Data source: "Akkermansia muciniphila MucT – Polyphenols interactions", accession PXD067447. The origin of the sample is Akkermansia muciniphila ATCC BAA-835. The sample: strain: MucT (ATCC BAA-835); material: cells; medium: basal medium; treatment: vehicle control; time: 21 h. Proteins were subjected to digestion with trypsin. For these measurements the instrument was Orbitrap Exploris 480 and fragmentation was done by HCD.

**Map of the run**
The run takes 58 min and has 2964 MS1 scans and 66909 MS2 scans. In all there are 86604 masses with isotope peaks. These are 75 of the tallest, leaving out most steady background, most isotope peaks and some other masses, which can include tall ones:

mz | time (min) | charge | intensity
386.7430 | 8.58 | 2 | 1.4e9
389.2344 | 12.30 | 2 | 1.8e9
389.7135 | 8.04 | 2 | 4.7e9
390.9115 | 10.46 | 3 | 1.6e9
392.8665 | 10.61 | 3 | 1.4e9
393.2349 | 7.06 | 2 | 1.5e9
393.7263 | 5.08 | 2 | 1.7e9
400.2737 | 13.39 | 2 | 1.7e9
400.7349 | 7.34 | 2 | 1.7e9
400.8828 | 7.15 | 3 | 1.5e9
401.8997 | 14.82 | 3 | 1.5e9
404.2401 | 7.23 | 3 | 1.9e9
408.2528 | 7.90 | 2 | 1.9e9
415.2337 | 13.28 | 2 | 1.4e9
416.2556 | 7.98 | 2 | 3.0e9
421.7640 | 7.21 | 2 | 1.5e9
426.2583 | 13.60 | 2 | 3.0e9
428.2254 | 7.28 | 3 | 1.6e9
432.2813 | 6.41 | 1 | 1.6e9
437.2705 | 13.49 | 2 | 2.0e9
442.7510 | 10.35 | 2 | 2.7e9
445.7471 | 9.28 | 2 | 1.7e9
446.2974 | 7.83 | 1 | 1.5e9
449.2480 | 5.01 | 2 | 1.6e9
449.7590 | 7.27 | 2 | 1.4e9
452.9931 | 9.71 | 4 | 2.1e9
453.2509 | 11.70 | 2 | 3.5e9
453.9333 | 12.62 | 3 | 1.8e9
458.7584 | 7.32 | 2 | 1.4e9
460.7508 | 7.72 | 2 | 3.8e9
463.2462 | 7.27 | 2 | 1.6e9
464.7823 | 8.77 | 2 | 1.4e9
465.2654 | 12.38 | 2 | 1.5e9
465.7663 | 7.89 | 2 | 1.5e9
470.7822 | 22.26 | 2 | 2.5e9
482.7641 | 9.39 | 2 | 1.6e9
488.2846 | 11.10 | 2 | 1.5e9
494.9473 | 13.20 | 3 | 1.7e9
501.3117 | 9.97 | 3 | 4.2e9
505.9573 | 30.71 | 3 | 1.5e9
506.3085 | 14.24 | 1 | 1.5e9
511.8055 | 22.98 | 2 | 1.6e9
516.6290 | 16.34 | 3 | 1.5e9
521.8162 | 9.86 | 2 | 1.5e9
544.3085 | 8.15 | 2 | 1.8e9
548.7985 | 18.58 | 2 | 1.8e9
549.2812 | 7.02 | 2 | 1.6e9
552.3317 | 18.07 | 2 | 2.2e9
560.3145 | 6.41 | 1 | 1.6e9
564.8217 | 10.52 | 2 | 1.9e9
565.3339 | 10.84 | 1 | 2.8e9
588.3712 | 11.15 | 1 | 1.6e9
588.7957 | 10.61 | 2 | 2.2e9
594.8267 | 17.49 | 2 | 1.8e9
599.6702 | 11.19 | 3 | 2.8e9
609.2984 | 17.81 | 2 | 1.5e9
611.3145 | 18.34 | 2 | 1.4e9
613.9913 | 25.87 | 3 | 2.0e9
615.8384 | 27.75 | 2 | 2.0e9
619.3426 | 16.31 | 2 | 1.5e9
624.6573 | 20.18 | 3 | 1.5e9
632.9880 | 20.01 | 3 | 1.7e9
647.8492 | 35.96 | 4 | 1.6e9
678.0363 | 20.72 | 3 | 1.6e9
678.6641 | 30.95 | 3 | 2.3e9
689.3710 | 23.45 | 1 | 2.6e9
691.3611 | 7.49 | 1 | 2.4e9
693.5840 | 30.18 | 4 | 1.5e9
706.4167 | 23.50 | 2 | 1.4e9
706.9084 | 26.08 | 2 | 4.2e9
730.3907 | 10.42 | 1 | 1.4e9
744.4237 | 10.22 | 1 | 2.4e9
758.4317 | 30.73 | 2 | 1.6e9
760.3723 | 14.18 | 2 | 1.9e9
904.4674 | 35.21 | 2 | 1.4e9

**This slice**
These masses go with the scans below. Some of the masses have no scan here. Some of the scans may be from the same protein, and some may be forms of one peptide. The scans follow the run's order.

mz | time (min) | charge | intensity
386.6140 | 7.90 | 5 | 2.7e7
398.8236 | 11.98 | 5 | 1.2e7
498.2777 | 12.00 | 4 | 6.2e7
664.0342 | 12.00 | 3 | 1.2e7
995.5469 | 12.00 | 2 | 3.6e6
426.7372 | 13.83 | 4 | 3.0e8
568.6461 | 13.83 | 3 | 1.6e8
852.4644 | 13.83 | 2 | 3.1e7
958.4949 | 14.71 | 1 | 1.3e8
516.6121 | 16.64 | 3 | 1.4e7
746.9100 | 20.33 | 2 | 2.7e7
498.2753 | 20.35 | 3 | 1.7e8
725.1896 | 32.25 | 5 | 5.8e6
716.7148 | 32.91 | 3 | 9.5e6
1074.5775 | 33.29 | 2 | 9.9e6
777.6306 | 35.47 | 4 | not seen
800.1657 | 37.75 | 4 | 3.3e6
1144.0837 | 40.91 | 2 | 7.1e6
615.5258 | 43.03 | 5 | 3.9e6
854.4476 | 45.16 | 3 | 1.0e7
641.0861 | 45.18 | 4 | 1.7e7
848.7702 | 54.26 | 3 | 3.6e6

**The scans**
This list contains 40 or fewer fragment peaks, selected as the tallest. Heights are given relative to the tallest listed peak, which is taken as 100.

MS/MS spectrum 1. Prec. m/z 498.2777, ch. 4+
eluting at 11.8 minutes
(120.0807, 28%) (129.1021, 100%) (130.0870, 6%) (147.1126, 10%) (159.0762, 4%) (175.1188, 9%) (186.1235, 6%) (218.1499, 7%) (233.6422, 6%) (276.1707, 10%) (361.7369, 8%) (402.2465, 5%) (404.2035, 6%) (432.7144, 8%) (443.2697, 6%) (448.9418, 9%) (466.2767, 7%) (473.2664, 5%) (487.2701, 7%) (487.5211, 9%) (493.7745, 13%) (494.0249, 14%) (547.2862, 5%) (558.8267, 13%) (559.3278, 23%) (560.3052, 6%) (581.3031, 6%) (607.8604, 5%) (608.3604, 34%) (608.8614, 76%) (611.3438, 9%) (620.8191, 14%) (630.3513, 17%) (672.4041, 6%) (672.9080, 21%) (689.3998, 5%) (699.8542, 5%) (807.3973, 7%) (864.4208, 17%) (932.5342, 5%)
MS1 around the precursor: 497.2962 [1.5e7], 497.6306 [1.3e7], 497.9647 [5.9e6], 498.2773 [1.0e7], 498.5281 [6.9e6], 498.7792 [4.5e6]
Annotated peaks:
120.0807,Imm-F
159.0762,b2
175.1188,y1
233.6422,y3++
404.2035,y6++
432.7144,y7++
443.2697,b4
466.2767,y3
493.7745,precursor-H2O++++
494.0249,precursor-NH3++++
547.2862,y9++
581.3031,y4
611.3438,y15+++
620.8191,y10++
630.3513,y16+++
807.3973,y6
864.4208,y7
Putative IDs:
1. TGKRPPIFTKGPEDYKR (prob. 99%)
Protein: Glycosyl hydrolase family 109 protein 1 (Amuc_0017, B2UL75)

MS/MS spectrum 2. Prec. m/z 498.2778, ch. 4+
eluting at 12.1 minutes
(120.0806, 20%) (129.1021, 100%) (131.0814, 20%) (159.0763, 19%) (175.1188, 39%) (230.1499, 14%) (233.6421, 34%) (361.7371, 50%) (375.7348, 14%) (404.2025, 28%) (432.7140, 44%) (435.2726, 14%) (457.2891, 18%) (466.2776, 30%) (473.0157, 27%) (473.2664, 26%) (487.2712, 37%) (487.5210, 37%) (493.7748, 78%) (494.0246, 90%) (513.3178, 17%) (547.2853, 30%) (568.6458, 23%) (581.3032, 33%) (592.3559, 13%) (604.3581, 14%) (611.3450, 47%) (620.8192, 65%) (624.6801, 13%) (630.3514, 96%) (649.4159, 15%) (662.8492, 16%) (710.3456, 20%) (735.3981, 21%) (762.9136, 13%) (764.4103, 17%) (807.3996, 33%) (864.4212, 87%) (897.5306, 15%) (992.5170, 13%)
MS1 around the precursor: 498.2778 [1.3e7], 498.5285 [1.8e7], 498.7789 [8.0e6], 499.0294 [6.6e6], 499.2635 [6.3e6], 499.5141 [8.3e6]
The same precursor as scan 1 and at about the same time. Shared peaks include that scan's y6, y6++, y7, y7++, y9++, y10++, y15+++ and y16+++.
Annotated peaks:
120.0806,Imm-F
131.0814,a2
159.0763,b2
175.1188,y1
230.1499,internal TK
233.6421,y3++
375.7348,b7++
404.2025,y6++
432.7140,y7++
466.2776,y3
473.0157,y16++++
473.2664,y16++++ iso1
493.7748,precursor-H2O++++
494.0246,precursor-NH3++++
547.2853,y9++
568.6458,y14+++
581.3032,y4
592.3559,b11++
611.3450,y15+++
620.8192,y10++
630.3514,y16+++
710.3456,y5
762.9136,b14++
807.3996,y6
864.4212,y7
897.5306,b8
992.5170,y8
Putative IDs:
1. TGKRPPIFTKGPEDYKR (prob. 99%)
Protein: Glycosyl hydrolase family 109 protein 1 (Amuc_0017, B2UL75)

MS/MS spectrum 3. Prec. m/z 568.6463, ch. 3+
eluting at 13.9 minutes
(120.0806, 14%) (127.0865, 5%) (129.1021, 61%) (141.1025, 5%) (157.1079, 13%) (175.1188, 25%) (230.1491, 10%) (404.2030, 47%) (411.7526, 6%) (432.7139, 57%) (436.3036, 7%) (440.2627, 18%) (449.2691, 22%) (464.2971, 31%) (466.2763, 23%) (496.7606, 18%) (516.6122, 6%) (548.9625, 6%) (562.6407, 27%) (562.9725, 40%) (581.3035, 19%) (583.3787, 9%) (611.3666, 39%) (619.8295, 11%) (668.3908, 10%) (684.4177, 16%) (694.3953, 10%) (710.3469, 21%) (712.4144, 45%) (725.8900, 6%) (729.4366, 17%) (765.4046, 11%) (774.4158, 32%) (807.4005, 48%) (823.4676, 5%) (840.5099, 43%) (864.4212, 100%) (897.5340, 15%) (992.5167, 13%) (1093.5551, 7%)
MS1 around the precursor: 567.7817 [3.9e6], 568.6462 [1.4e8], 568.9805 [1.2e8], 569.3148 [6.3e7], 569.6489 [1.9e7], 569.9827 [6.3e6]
Compared with scan 1, this peptide measures about 286.16 Da lighter. Recurring here: that scan's y1, y3, y4, y6, y6++, y7 and y7++.
Annotated peaks:
120.0806,Imm-F
157.1079,y1-H2O
175.1188,y1
230.1491,internal TK
404.2030,y6++
411.7526,b7-H2O++
432.7139,y7++
436.3036,a4
440.2627,b8-H2O++
449.2691,b8++
464.2971,b4
466.2763,y3
496.7606,y8++
516.6122,y13+++
562.6407,precursor-H2O+++
562.9725,precursor-NH3+++
581.3035,y4
611.3666,b5
619.8295,b11++
684.4177,a6
710.3469,y5
712.4144,b6
725.8900,y12++
765.4046,b13++
774.4158,y13++
807.4005,y6
840.5099,b7
864.4212,y7
897.5340,b8
992.5167,y8
1093.5551,y9
Putative IDs:
1. RPPIFTKGPEDYKR (prob. 99%)
Protein: Glycosyl hydrolase family 109 protein 1 (Amuc_0017, B2UL75)

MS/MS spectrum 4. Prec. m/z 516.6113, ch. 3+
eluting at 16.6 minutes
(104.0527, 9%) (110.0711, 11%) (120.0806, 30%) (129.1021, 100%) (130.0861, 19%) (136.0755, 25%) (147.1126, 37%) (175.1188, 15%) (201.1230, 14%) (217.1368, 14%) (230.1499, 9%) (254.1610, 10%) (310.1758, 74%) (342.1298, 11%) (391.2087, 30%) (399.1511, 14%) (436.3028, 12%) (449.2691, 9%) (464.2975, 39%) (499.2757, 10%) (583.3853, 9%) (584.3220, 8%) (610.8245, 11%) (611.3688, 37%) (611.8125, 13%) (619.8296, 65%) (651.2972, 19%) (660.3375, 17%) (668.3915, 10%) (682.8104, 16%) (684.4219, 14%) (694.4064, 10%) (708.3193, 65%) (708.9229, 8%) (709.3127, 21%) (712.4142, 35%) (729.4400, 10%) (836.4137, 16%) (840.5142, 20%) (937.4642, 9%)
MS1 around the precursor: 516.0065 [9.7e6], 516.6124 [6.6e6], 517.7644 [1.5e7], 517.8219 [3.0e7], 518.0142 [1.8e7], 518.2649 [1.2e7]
Compared with scan 3, the neutral mass is about 156.11 Da lighter. The peaks in common include scan 3's b4, b5, b6, b7, b8++ and b11++. Shifted by that mass: that scan's y3 to 310.1758 (y2 here), y6 to 651.2972 (y5 here), y7 to 708.3193 (y6 here), y8 to 836.4137 (y7 here), y9 to 937.4642 (y8 here).
Annotated peaks:
120.0806,Imm-F
129.1021,y1-H2O
130.0861,y1-NH3
136.0755,Imm-Y
147.1126,y1
230.1499,internal TK
254.1610,b2
310.1758,y2
342.1298,internal PED
399.1511,internal GPED
436.3028,a4
449.2691,b8++
464.2975,b4
610.8245,b11-H2O++
611.3688,b5
619.8296,b11++
651.2972,y5
684.4219,a6
694.4064,b6-H2O
708.3193,y6
712.4142,b6
836.4137,y7
840.5142,b7
937.4642,y8
Putative IDs:
1. RPPIFTKGPEDYK (prob. 99%)
Protein: Glycosyl hydrolase family 109 protein 1 (Amuc_0017, B2UL75)

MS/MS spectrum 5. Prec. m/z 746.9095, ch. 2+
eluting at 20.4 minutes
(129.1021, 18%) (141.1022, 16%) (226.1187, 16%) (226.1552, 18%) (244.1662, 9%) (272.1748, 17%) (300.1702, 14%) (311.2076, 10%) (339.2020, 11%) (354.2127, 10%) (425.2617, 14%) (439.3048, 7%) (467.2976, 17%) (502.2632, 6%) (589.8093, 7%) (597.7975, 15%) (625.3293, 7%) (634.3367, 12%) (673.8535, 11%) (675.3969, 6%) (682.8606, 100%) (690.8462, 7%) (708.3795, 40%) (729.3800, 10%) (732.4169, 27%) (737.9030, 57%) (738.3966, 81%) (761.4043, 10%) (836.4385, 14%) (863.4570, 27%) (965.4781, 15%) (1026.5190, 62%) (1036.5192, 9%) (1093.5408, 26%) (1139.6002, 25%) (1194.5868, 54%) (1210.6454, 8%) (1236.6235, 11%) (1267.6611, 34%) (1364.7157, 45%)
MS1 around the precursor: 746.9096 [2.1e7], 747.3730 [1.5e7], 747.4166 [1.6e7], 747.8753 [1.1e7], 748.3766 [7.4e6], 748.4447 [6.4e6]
Annotated peaks:
129.1021,y1-H2O
226.1187,internal PGA
226.1552,b2
244.1662,y2
339.2020,internal PGAI
354.2127,b4
439.3048,a5
467.2976,b5
502.2632,internal PGAIY
589.8093,b11++
625.3293,b12++
634.3367,y12++
673.8535,b13++
675.3969,y6
682.8606,y13++
732.4169,y7
737.9030,precursor-H2O++
738.3966,precursor-NH3++
761.4043,b7
863.4570,y8
1026.5190,y9
1139.6002,y10
1210.6454,y11
1267.6611,y12
1364.7157,y13
Putative IDs:
1. KPGAIYMGGFRAPK (prob. 99%)
Protein: Glycosyl hydrolase family 109 protein 1 (Amuc_0017, B2UL75)
Probable co-eluting peptide: LWTGAEQPADHLR (2+), giving b2 300.1702, y3 425.2617, y6 708.3795, y7 836.4385, y8 965.4781, y9 1036.5192, y10 1093.5408, y11 1194.5868

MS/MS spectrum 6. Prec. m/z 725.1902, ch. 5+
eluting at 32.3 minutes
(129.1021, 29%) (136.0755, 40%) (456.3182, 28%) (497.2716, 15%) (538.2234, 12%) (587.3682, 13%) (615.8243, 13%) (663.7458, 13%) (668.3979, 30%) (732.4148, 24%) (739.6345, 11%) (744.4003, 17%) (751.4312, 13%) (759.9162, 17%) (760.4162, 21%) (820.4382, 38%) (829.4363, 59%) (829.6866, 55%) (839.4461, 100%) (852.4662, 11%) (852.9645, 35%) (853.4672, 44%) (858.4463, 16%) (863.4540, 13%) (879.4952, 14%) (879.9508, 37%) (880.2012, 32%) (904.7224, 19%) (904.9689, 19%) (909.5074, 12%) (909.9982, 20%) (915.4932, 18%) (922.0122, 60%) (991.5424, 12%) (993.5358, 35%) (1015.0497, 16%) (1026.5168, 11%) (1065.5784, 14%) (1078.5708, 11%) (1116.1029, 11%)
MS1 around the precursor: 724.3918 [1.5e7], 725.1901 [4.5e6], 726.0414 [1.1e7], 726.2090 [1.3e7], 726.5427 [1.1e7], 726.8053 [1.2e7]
Against scan 5, this peptide measures about 2129.11 Da heavier. Recurring here: scan 5's y7, y8 and y9.
Annotated peaks:
129.1021,y1-H2O
136.0755,Imm-Y
456.3182,b4
497.2716,b9++
538.2234,internal PDPNN
668.3979,b6
732.4148,y7
744.4003,y20+++
820.4382,y22+++
839.4461,y23+++
863.4540,y8
879.4952,b8
922.0122,y17++
993.5358,b9
1015.0497,y18++
1026.5168,y9
1116.1029,y20++
Putative IDs:
1. KITIPDPNNIGPMTTWPPRKPGAIYMGGFRAPK (prob. 90%)
Protein: Glycosyl hydrolase family 109 protein 1 (Amuc_0017, B2UL75)

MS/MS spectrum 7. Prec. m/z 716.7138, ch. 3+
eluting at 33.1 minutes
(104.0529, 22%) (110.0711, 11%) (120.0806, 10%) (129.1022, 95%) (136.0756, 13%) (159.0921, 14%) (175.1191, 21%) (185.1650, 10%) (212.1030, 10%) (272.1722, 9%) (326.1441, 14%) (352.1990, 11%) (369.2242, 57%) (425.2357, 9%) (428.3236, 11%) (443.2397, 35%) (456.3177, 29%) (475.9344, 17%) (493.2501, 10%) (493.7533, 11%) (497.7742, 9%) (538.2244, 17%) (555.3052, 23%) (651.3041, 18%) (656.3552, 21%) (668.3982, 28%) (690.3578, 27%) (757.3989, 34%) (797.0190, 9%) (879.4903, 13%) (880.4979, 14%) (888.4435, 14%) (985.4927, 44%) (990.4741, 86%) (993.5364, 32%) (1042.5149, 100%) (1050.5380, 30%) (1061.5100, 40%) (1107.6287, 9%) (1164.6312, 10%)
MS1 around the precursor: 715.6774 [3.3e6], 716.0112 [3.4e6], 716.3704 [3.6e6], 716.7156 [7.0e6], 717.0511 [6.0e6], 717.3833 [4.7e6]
Compared with scan 6, the neutral mass is about 1473.80 Da lighter. Shared peaks include that scan's b4, b6, b8 and b9.
Annotated peaks:
104.0529,Imm-M
159.0921,Imm-W
175.1191,y1
212.1030,internal PN
272.1722,y2
326.1441,internal PNN
352.1990,y3-NH3
369.2242,y3
428.3236,a4
456.3177,b4
493.2501,y8++
493.7533,y8++ iso1
538.2244,internal PDPNN
555.3052,y4
656.3552,y5
668.3982,b6
757.3989,y6
879.4903,b8
880.4979,b8 iso1
888.4435,y7
985.4927,y8
993.5364,b9
1042.5149,y9
Putative IDs:
1. KITIPDPNNIGPMTTWPPR (prob. 99%)
Protein: Glycosyl hydrolase family 109 protein 1 (Amuc_0017, B2UL75)

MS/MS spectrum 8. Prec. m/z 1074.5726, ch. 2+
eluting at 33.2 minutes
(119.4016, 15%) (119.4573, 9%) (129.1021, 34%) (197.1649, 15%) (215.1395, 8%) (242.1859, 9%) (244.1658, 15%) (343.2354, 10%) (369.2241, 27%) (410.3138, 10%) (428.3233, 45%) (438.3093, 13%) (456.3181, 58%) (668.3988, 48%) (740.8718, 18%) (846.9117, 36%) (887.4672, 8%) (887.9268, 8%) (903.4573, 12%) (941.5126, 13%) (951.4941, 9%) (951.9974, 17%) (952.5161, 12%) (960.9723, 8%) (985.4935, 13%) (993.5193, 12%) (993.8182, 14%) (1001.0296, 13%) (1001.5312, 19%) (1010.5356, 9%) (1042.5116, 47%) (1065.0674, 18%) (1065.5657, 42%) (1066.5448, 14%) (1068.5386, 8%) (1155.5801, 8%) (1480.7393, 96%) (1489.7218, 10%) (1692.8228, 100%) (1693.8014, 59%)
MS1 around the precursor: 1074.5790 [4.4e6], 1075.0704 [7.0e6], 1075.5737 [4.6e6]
The same neutral mass as scan 7, at another charge and at about the same time. The peaks in common include that scan's b4, b6, y3, y8 and y9.
Annotated peaks:
215.1395,internal IT
242.1859,b2
343.2354,b3
369.2241,y3
428.3233,a4
438.3093,b4-H2O
456.3181,b4
668.3988,b6
740.8718,y13++
846.9117,y15++
903.4573,y16++
985.4935,y8
1042.5116,y9
1065.5657,precursor-H2O++
1480.7393,y13
1692.8228,y15
Putative IDs:
1. KITIPDPNNIGPMTTWPPR (prob. 99%)
Protein: Glycosyl hydrolase family 109 protein 1 (Amuc_0017, B2UL75)

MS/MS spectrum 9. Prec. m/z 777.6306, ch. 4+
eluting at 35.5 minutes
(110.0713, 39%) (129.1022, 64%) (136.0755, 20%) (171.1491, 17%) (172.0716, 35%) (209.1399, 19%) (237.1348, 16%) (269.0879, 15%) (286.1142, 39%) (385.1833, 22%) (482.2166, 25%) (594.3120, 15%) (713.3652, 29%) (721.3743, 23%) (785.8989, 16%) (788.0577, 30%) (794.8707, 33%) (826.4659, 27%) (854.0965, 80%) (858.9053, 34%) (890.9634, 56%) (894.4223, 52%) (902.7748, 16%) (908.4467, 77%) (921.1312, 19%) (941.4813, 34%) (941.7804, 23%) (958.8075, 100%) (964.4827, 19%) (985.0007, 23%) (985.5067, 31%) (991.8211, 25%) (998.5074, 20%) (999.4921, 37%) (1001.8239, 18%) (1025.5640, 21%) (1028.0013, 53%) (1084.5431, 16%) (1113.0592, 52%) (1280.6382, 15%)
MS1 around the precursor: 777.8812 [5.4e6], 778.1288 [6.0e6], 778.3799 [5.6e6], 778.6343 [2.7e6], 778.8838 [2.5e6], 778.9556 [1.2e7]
Annotated peaks:
110.0713,Imm-H
136.0755,Imm-Y
172.0716,b2
269.0879,b3-NH3
286.1142,b3
385.1833,b4
482.2166,y4
788.0577,y21+++
794.8707,y13++
854.0965,y23+++
858.9053,y14++
894.4223,y15++
908.4467,y24+++
941.4813,y25+++
998.5074,y27+++
999.4921,y17++
1028.0013,y18++
1084.5431,y19++
1113.0592,y20++
1280.6382,y23++
Putative IDs:
1. NGNVYPTHGLGPIAQYMNLARKDDCFGR (prob. 99%)
Protein: Glycosyl hydrolase family 109 protein 1 (Amuc_0017, B2UL75)

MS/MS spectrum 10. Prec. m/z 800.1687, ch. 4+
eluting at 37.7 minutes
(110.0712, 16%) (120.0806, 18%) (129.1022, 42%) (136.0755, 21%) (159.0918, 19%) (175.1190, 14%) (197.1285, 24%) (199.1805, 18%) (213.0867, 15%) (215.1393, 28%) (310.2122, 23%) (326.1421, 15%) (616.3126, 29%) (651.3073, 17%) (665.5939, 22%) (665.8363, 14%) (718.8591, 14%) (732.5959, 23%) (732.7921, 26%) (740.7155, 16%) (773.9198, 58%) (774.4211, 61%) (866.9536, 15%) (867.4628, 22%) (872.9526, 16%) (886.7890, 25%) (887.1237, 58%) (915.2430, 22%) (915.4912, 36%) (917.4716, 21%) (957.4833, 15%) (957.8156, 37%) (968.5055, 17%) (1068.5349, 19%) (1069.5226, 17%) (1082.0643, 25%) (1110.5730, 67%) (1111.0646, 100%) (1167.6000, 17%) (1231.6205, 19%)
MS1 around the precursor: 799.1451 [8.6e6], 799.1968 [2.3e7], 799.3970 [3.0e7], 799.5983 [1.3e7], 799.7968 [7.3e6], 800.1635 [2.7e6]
Annotated peaks:
120.0806,Imm-F
136.0755,Imm-Y
159.0918,Imm-W
175.1190,y1
197.1285,b2-H2O
215.1393,b2
310.2122,b3-H2O
651.3073,internal PDPNNI
740.7155,y20+++
773.9198,y14++
774.4211,y14++ iso1
866.9536,y15++
867.4628,y15++ iso1
886.7890,y24+++
887.1237,y24+++ iso1
917.4716,y16++
957.4833,y26+++
957.8156,y26+++ iso1
1068.5349,y10
1082.0643,y19++
1110.5730,y20++
Putative IDs:
1. ITIPDPNNIGPMTTWPPRKPGAIYMGGFR (prob. 90%)
Protein: Glycosyl hydrolase family 109 protein 1 (Amuc_0017, B2UL75)

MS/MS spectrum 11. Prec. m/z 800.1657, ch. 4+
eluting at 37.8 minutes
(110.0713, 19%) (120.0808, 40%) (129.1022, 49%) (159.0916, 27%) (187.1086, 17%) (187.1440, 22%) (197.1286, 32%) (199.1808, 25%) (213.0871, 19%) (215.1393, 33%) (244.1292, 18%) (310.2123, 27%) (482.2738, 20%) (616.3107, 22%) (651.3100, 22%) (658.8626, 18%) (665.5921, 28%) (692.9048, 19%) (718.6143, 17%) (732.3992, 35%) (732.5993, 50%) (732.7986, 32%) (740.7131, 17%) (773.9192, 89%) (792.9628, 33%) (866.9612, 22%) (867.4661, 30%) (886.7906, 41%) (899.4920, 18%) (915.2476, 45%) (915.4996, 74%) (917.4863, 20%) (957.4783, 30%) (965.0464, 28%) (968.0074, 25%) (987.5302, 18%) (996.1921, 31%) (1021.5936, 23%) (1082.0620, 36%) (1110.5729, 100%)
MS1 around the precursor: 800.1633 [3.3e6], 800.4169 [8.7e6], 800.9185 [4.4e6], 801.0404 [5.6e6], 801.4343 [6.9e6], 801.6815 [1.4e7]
The same precursor as scan 10 and at about the same time. The peaks in common include that scan's y14++, y15++, y16++, y19++, y20++, y20+++, y24+++ and y26+++.
Annotated peaks:
120.0808,Imm-F
159.0916,Imm-W
187.1440,a2
197.1286,b2-H2O
213.0871,internal PD
215.1393,b2
310.2123,b3-H2O
651.3100,internal PDPNNI
740.7131,y20+++
773.9192,y14++
866.9612,y15++
867.4661,y15++ iso1
886.7906,y24+++
917.4863,y16++
957.4783,y26+++
968.0074,y17++
1082.0620,y19++
1110.5729,y20++
Putative IDs:
1. ITIPDPNNIGPMTTWPPRKPGAIYMGGFR (prob. 90%)
Protein: Glycosyl hydrolase family 109 protein 1 (Amuc_0017, B2UL75)

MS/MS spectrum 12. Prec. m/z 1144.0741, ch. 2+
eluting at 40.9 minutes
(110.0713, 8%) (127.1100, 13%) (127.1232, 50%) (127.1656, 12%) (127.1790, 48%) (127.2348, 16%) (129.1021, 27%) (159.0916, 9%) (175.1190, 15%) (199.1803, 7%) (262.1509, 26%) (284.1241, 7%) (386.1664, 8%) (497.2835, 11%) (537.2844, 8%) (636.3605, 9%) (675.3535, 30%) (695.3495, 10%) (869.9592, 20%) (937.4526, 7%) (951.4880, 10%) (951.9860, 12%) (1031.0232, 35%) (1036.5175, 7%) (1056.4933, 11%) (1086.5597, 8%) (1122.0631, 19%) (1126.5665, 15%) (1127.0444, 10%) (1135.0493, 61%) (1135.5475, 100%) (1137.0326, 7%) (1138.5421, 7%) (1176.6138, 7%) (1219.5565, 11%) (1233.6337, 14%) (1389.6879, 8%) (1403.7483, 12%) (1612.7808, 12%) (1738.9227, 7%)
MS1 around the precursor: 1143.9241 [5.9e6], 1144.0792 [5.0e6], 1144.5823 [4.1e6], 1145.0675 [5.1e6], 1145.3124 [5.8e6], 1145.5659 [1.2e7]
Annotated peaks:
110.0713,Imm-H
175.1190,y1
386.1664,b4
869.9592,y16++
951.4880,y17++
951.9860,y17++ iso1
1086.5597,y20++
1135.0493,precursor-H2O++
1135.5475,precursor-NH3++
1176.6138,y10
1233.6337,y11
1403.7483,y13
1738.9227,y16
Putative IDs:
1. N(deam)GNVYPTHGLGPIAQYMNLAR (prob. 80%)
Protein: Glycosyl hydrolase family 109 protein 1 (Amuc_0017, B2UL75), if the peptide is right

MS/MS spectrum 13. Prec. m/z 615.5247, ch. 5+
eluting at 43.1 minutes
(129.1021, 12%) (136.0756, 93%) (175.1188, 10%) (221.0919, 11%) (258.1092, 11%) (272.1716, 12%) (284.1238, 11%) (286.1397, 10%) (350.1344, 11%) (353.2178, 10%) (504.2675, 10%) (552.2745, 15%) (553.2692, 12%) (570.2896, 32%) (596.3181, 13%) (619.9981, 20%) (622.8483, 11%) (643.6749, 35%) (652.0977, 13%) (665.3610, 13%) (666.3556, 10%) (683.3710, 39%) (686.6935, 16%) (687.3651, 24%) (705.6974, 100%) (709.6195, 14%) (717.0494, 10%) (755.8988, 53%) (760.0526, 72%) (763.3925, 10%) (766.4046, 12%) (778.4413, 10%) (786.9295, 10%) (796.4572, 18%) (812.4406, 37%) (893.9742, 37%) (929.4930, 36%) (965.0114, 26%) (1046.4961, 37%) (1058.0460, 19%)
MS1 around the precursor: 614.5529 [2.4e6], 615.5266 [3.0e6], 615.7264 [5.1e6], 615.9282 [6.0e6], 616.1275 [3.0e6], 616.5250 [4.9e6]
Annotated peaks:
136.0756,Imm-Y
175.1188,y1
221.0919,internal YG
258.1092,internal GEA
286.1397,internal IGD
350.1344,internal YGE
504.2675,y12+++
552.2745,b6-H2O
570.2896,b6
596.3181,y14+++
619.9981,y15+++
622.8483,y10++
643.6749,y16+++
665.3610,b7-H2O
683.3710,b7
686.6935,y17+++
687.3651,y11++
705.6974,y18+++
755.8988,y12++
760.0526,y19+++
778.4413,b8-H2O
796.4572,b8
812.4406,y13++
893.9742,y14++
929.4930,y15++
965.0114,y16++
1058.0460,y18++
Putative IDs:
1. QGVIGDLLYGEAAYIHELRGQMKQVER (prob. 99%)
Protein: Glycosyl hydrolase family 109 protein 1 (Amuc_0017, B2UL75)

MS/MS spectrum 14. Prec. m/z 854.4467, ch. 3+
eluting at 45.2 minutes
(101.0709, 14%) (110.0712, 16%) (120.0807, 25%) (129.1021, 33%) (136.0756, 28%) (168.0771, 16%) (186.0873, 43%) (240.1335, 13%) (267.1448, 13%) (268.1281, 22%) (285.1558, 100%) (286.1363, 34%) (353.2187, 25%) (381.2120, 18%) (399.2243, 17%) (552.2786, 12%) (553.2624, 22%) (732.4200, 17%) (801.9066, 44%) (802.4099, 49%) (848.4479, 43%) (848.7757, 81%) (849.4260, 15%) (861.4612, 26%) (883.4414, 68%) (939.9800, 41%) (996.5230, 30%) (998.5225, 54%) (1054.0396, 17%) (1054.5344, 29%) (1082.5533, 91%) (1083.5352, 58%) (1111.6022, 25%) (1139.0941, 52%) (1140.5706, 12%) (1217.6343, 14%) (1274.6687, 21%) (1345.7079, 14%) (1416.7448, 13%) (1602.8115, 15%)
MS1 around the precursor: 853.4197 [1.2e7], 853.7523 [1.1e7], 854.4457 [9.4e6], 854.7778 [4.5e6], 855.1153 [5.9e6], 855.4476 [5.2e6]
Annotated peaks:
101.0709,a1
110.0712,Imm-H
129.1021,y1-H2O
136.0756,Imm-Y
168.0771,b2-H2O
186.0873,b2
267.1448,b3-H2O
268.1281,b3-NH3
285.1558,b3
381.2120,b4-NH3
399.2243,internal IGDL
552.2786,b6-H2O
553.2624,b6-NH3
732.4200,y6
801.9066,y14++
802.4099,y14++ iso1
848.4479,precursor-H2O+++
848.7757,precursor-NH3+++
861.4612,y7
883.4414,y15++
939.9800,y16++
996.5230,y17++
998.5225,y8
1054.0396,y18++
1054.5344,y18++ iso1
1082.5533,y19++
1111.6022,y9
1139.0941,y20++
1274.6687,y10
1345.7079,y11
1416.7448,y12
1602.8115,y14
Putative IDs:
1. QGVIGDLLYGEAAYIHELRGQMK (prob. 99%)
Protein: Glycosyl hydrolase family 109 protein 1 (Amuc_0017, B2UL75)

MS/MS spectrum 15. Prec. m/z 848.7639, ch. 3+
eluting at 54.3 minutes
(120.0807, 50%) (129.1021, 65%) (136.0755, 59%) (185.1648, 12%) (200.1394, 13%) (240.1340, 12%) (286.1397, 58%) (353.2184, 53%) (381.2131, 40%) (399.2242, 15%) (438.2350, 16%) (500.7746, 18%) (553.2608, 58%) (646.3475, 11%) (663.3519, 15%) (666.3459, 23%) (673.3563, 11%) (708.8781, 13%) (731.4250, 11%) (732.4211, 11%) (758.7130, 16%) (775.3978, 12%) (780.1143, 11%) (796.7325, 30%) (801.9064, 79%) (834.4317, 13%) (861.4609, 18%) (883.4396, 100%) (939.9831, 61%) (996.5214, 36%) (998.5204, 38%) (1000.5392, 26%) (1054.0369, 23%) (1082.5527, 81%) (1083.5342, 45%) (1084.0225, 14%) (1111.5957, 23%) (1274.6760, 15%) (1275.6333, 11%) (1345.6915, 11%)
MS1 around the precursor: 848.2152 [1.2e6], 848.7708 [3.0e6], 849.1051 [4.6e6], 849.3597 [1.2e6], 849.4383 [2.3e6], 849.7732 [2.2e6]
Compared with scan 14, the neutral mass is about 17.05 Da lighter. The peaks in common include scan 14's y9, y10, y14++, y15++, y16++, y17++, y18++ and y19++.
Annotated peaks:
129.1021,y1-H2O
136.0755,Imm-Y
240.1340,a3
286.1397,internal IGD
353.2184,a4
381.2131,b4
399.2242,internal IGDL
438.2350,b5
553.2608,b6
666.3459,b7
673.3563,y11++
708.8781,y12++
732.4211,y6
801.9064,y14++
861.4609,y7
883.4396,y15++
939.9831,y16++
996.5214,y17++
998.5204,y8
1054.0369,y18++
1082.5527,y19++
1111.5957,y9
1274.6760,y10
Putative IDs:
1. (pyro)-QGVIGDLLYGEAAYIHELRGQMK (prob. 90%)
Protein: Glycosyl hydrolase family 109 protein 1 (Amuc_0017, B2UL75)

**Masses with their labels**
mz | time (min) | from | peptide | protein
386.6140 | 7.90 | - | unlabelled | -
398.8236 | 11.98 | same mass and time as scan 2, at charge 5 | TGKRPPIFTKGPEDYKR | Amuc_0017
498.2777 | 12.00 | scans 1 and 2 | TGKRPPIFTKGPEDYKR | Amuc_0017
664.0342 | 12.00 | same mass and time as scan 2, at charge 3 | TGKRPPIFTKGPEDYKR | Amuc_0017
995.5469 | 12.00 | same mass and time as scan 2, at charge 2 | TGKRPPIFTKGPEDYKR | Amuc_0017
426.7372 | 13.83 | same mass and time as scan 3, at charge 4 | RPPIFTKGPEDYKR | Amuc_0017
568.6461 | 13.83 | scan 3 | RPPIFTKGPEDYKR | Amuc_0017
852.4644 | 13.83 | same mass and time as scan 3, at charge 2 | RPPIFTKGPEDYKR | Amuc_0017
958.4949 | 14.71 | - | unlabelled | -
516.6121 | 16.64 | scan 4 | RPPIFTKGPEDYK | Amuc_0017
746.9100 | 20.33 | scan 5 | KPGAIYMGGFRAPK | Amuc_0017
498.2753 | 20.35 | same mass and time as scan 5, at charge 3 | KPGAIYMGGFRAPK | Amuc_0017
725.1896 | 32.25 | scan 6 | KITIPDPNNIGPMTTWPPRKPGAIYMGGFRAPK | Amuc_0017
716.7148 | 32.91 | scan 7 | KITIPDPNNIGPMTTWPPR | Amuc_0017
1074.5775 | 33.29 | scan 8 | KITIPDPNNIGPMTTWPPR | Amuc_0017
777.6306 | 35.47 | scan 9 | NGNVYPTHGLGPIAQYMNLARKDDCFGR | Amuc_0017
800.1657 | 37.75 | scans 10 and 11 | ITIPDPNNIGPMTTWPPRKPGAIYMGGFR | Amuc_0017
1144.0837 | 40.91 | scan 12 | N(deam)GNVYPTHGLGPIAQYMNLAR (uncertain) | Amuc_0017, if the peptide is right
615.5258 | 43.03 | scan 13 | QGVIGDLLYGEAAYIHELRGQMKQVER | Amuc_0017
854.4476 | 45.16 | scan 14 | QGVIGDLLYGEAAYIHELRGQMK | Amuc_0017
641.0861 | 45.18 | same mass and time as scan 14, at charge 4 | QGVIGDLLYGEAAYIHELRGQMK | Amuc_0017
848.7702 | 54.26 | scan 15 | (pyro)-QGVIGDLLYGEAAYIHELRGQMK | Amuc_0017

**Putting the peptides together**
- Scans 1, 2, 3, 4, 5, 6, 7, 8, 9, 10, 11, 13, 14 and 15: 10 peptides of Glycosyl hydrolase family 109 protein 1 (Amuc_0017, B2UL75). These scans cover residues 39-71, 123-139, 220-246 and 260-287 of its 481 residues. Scan 12 may belong here too.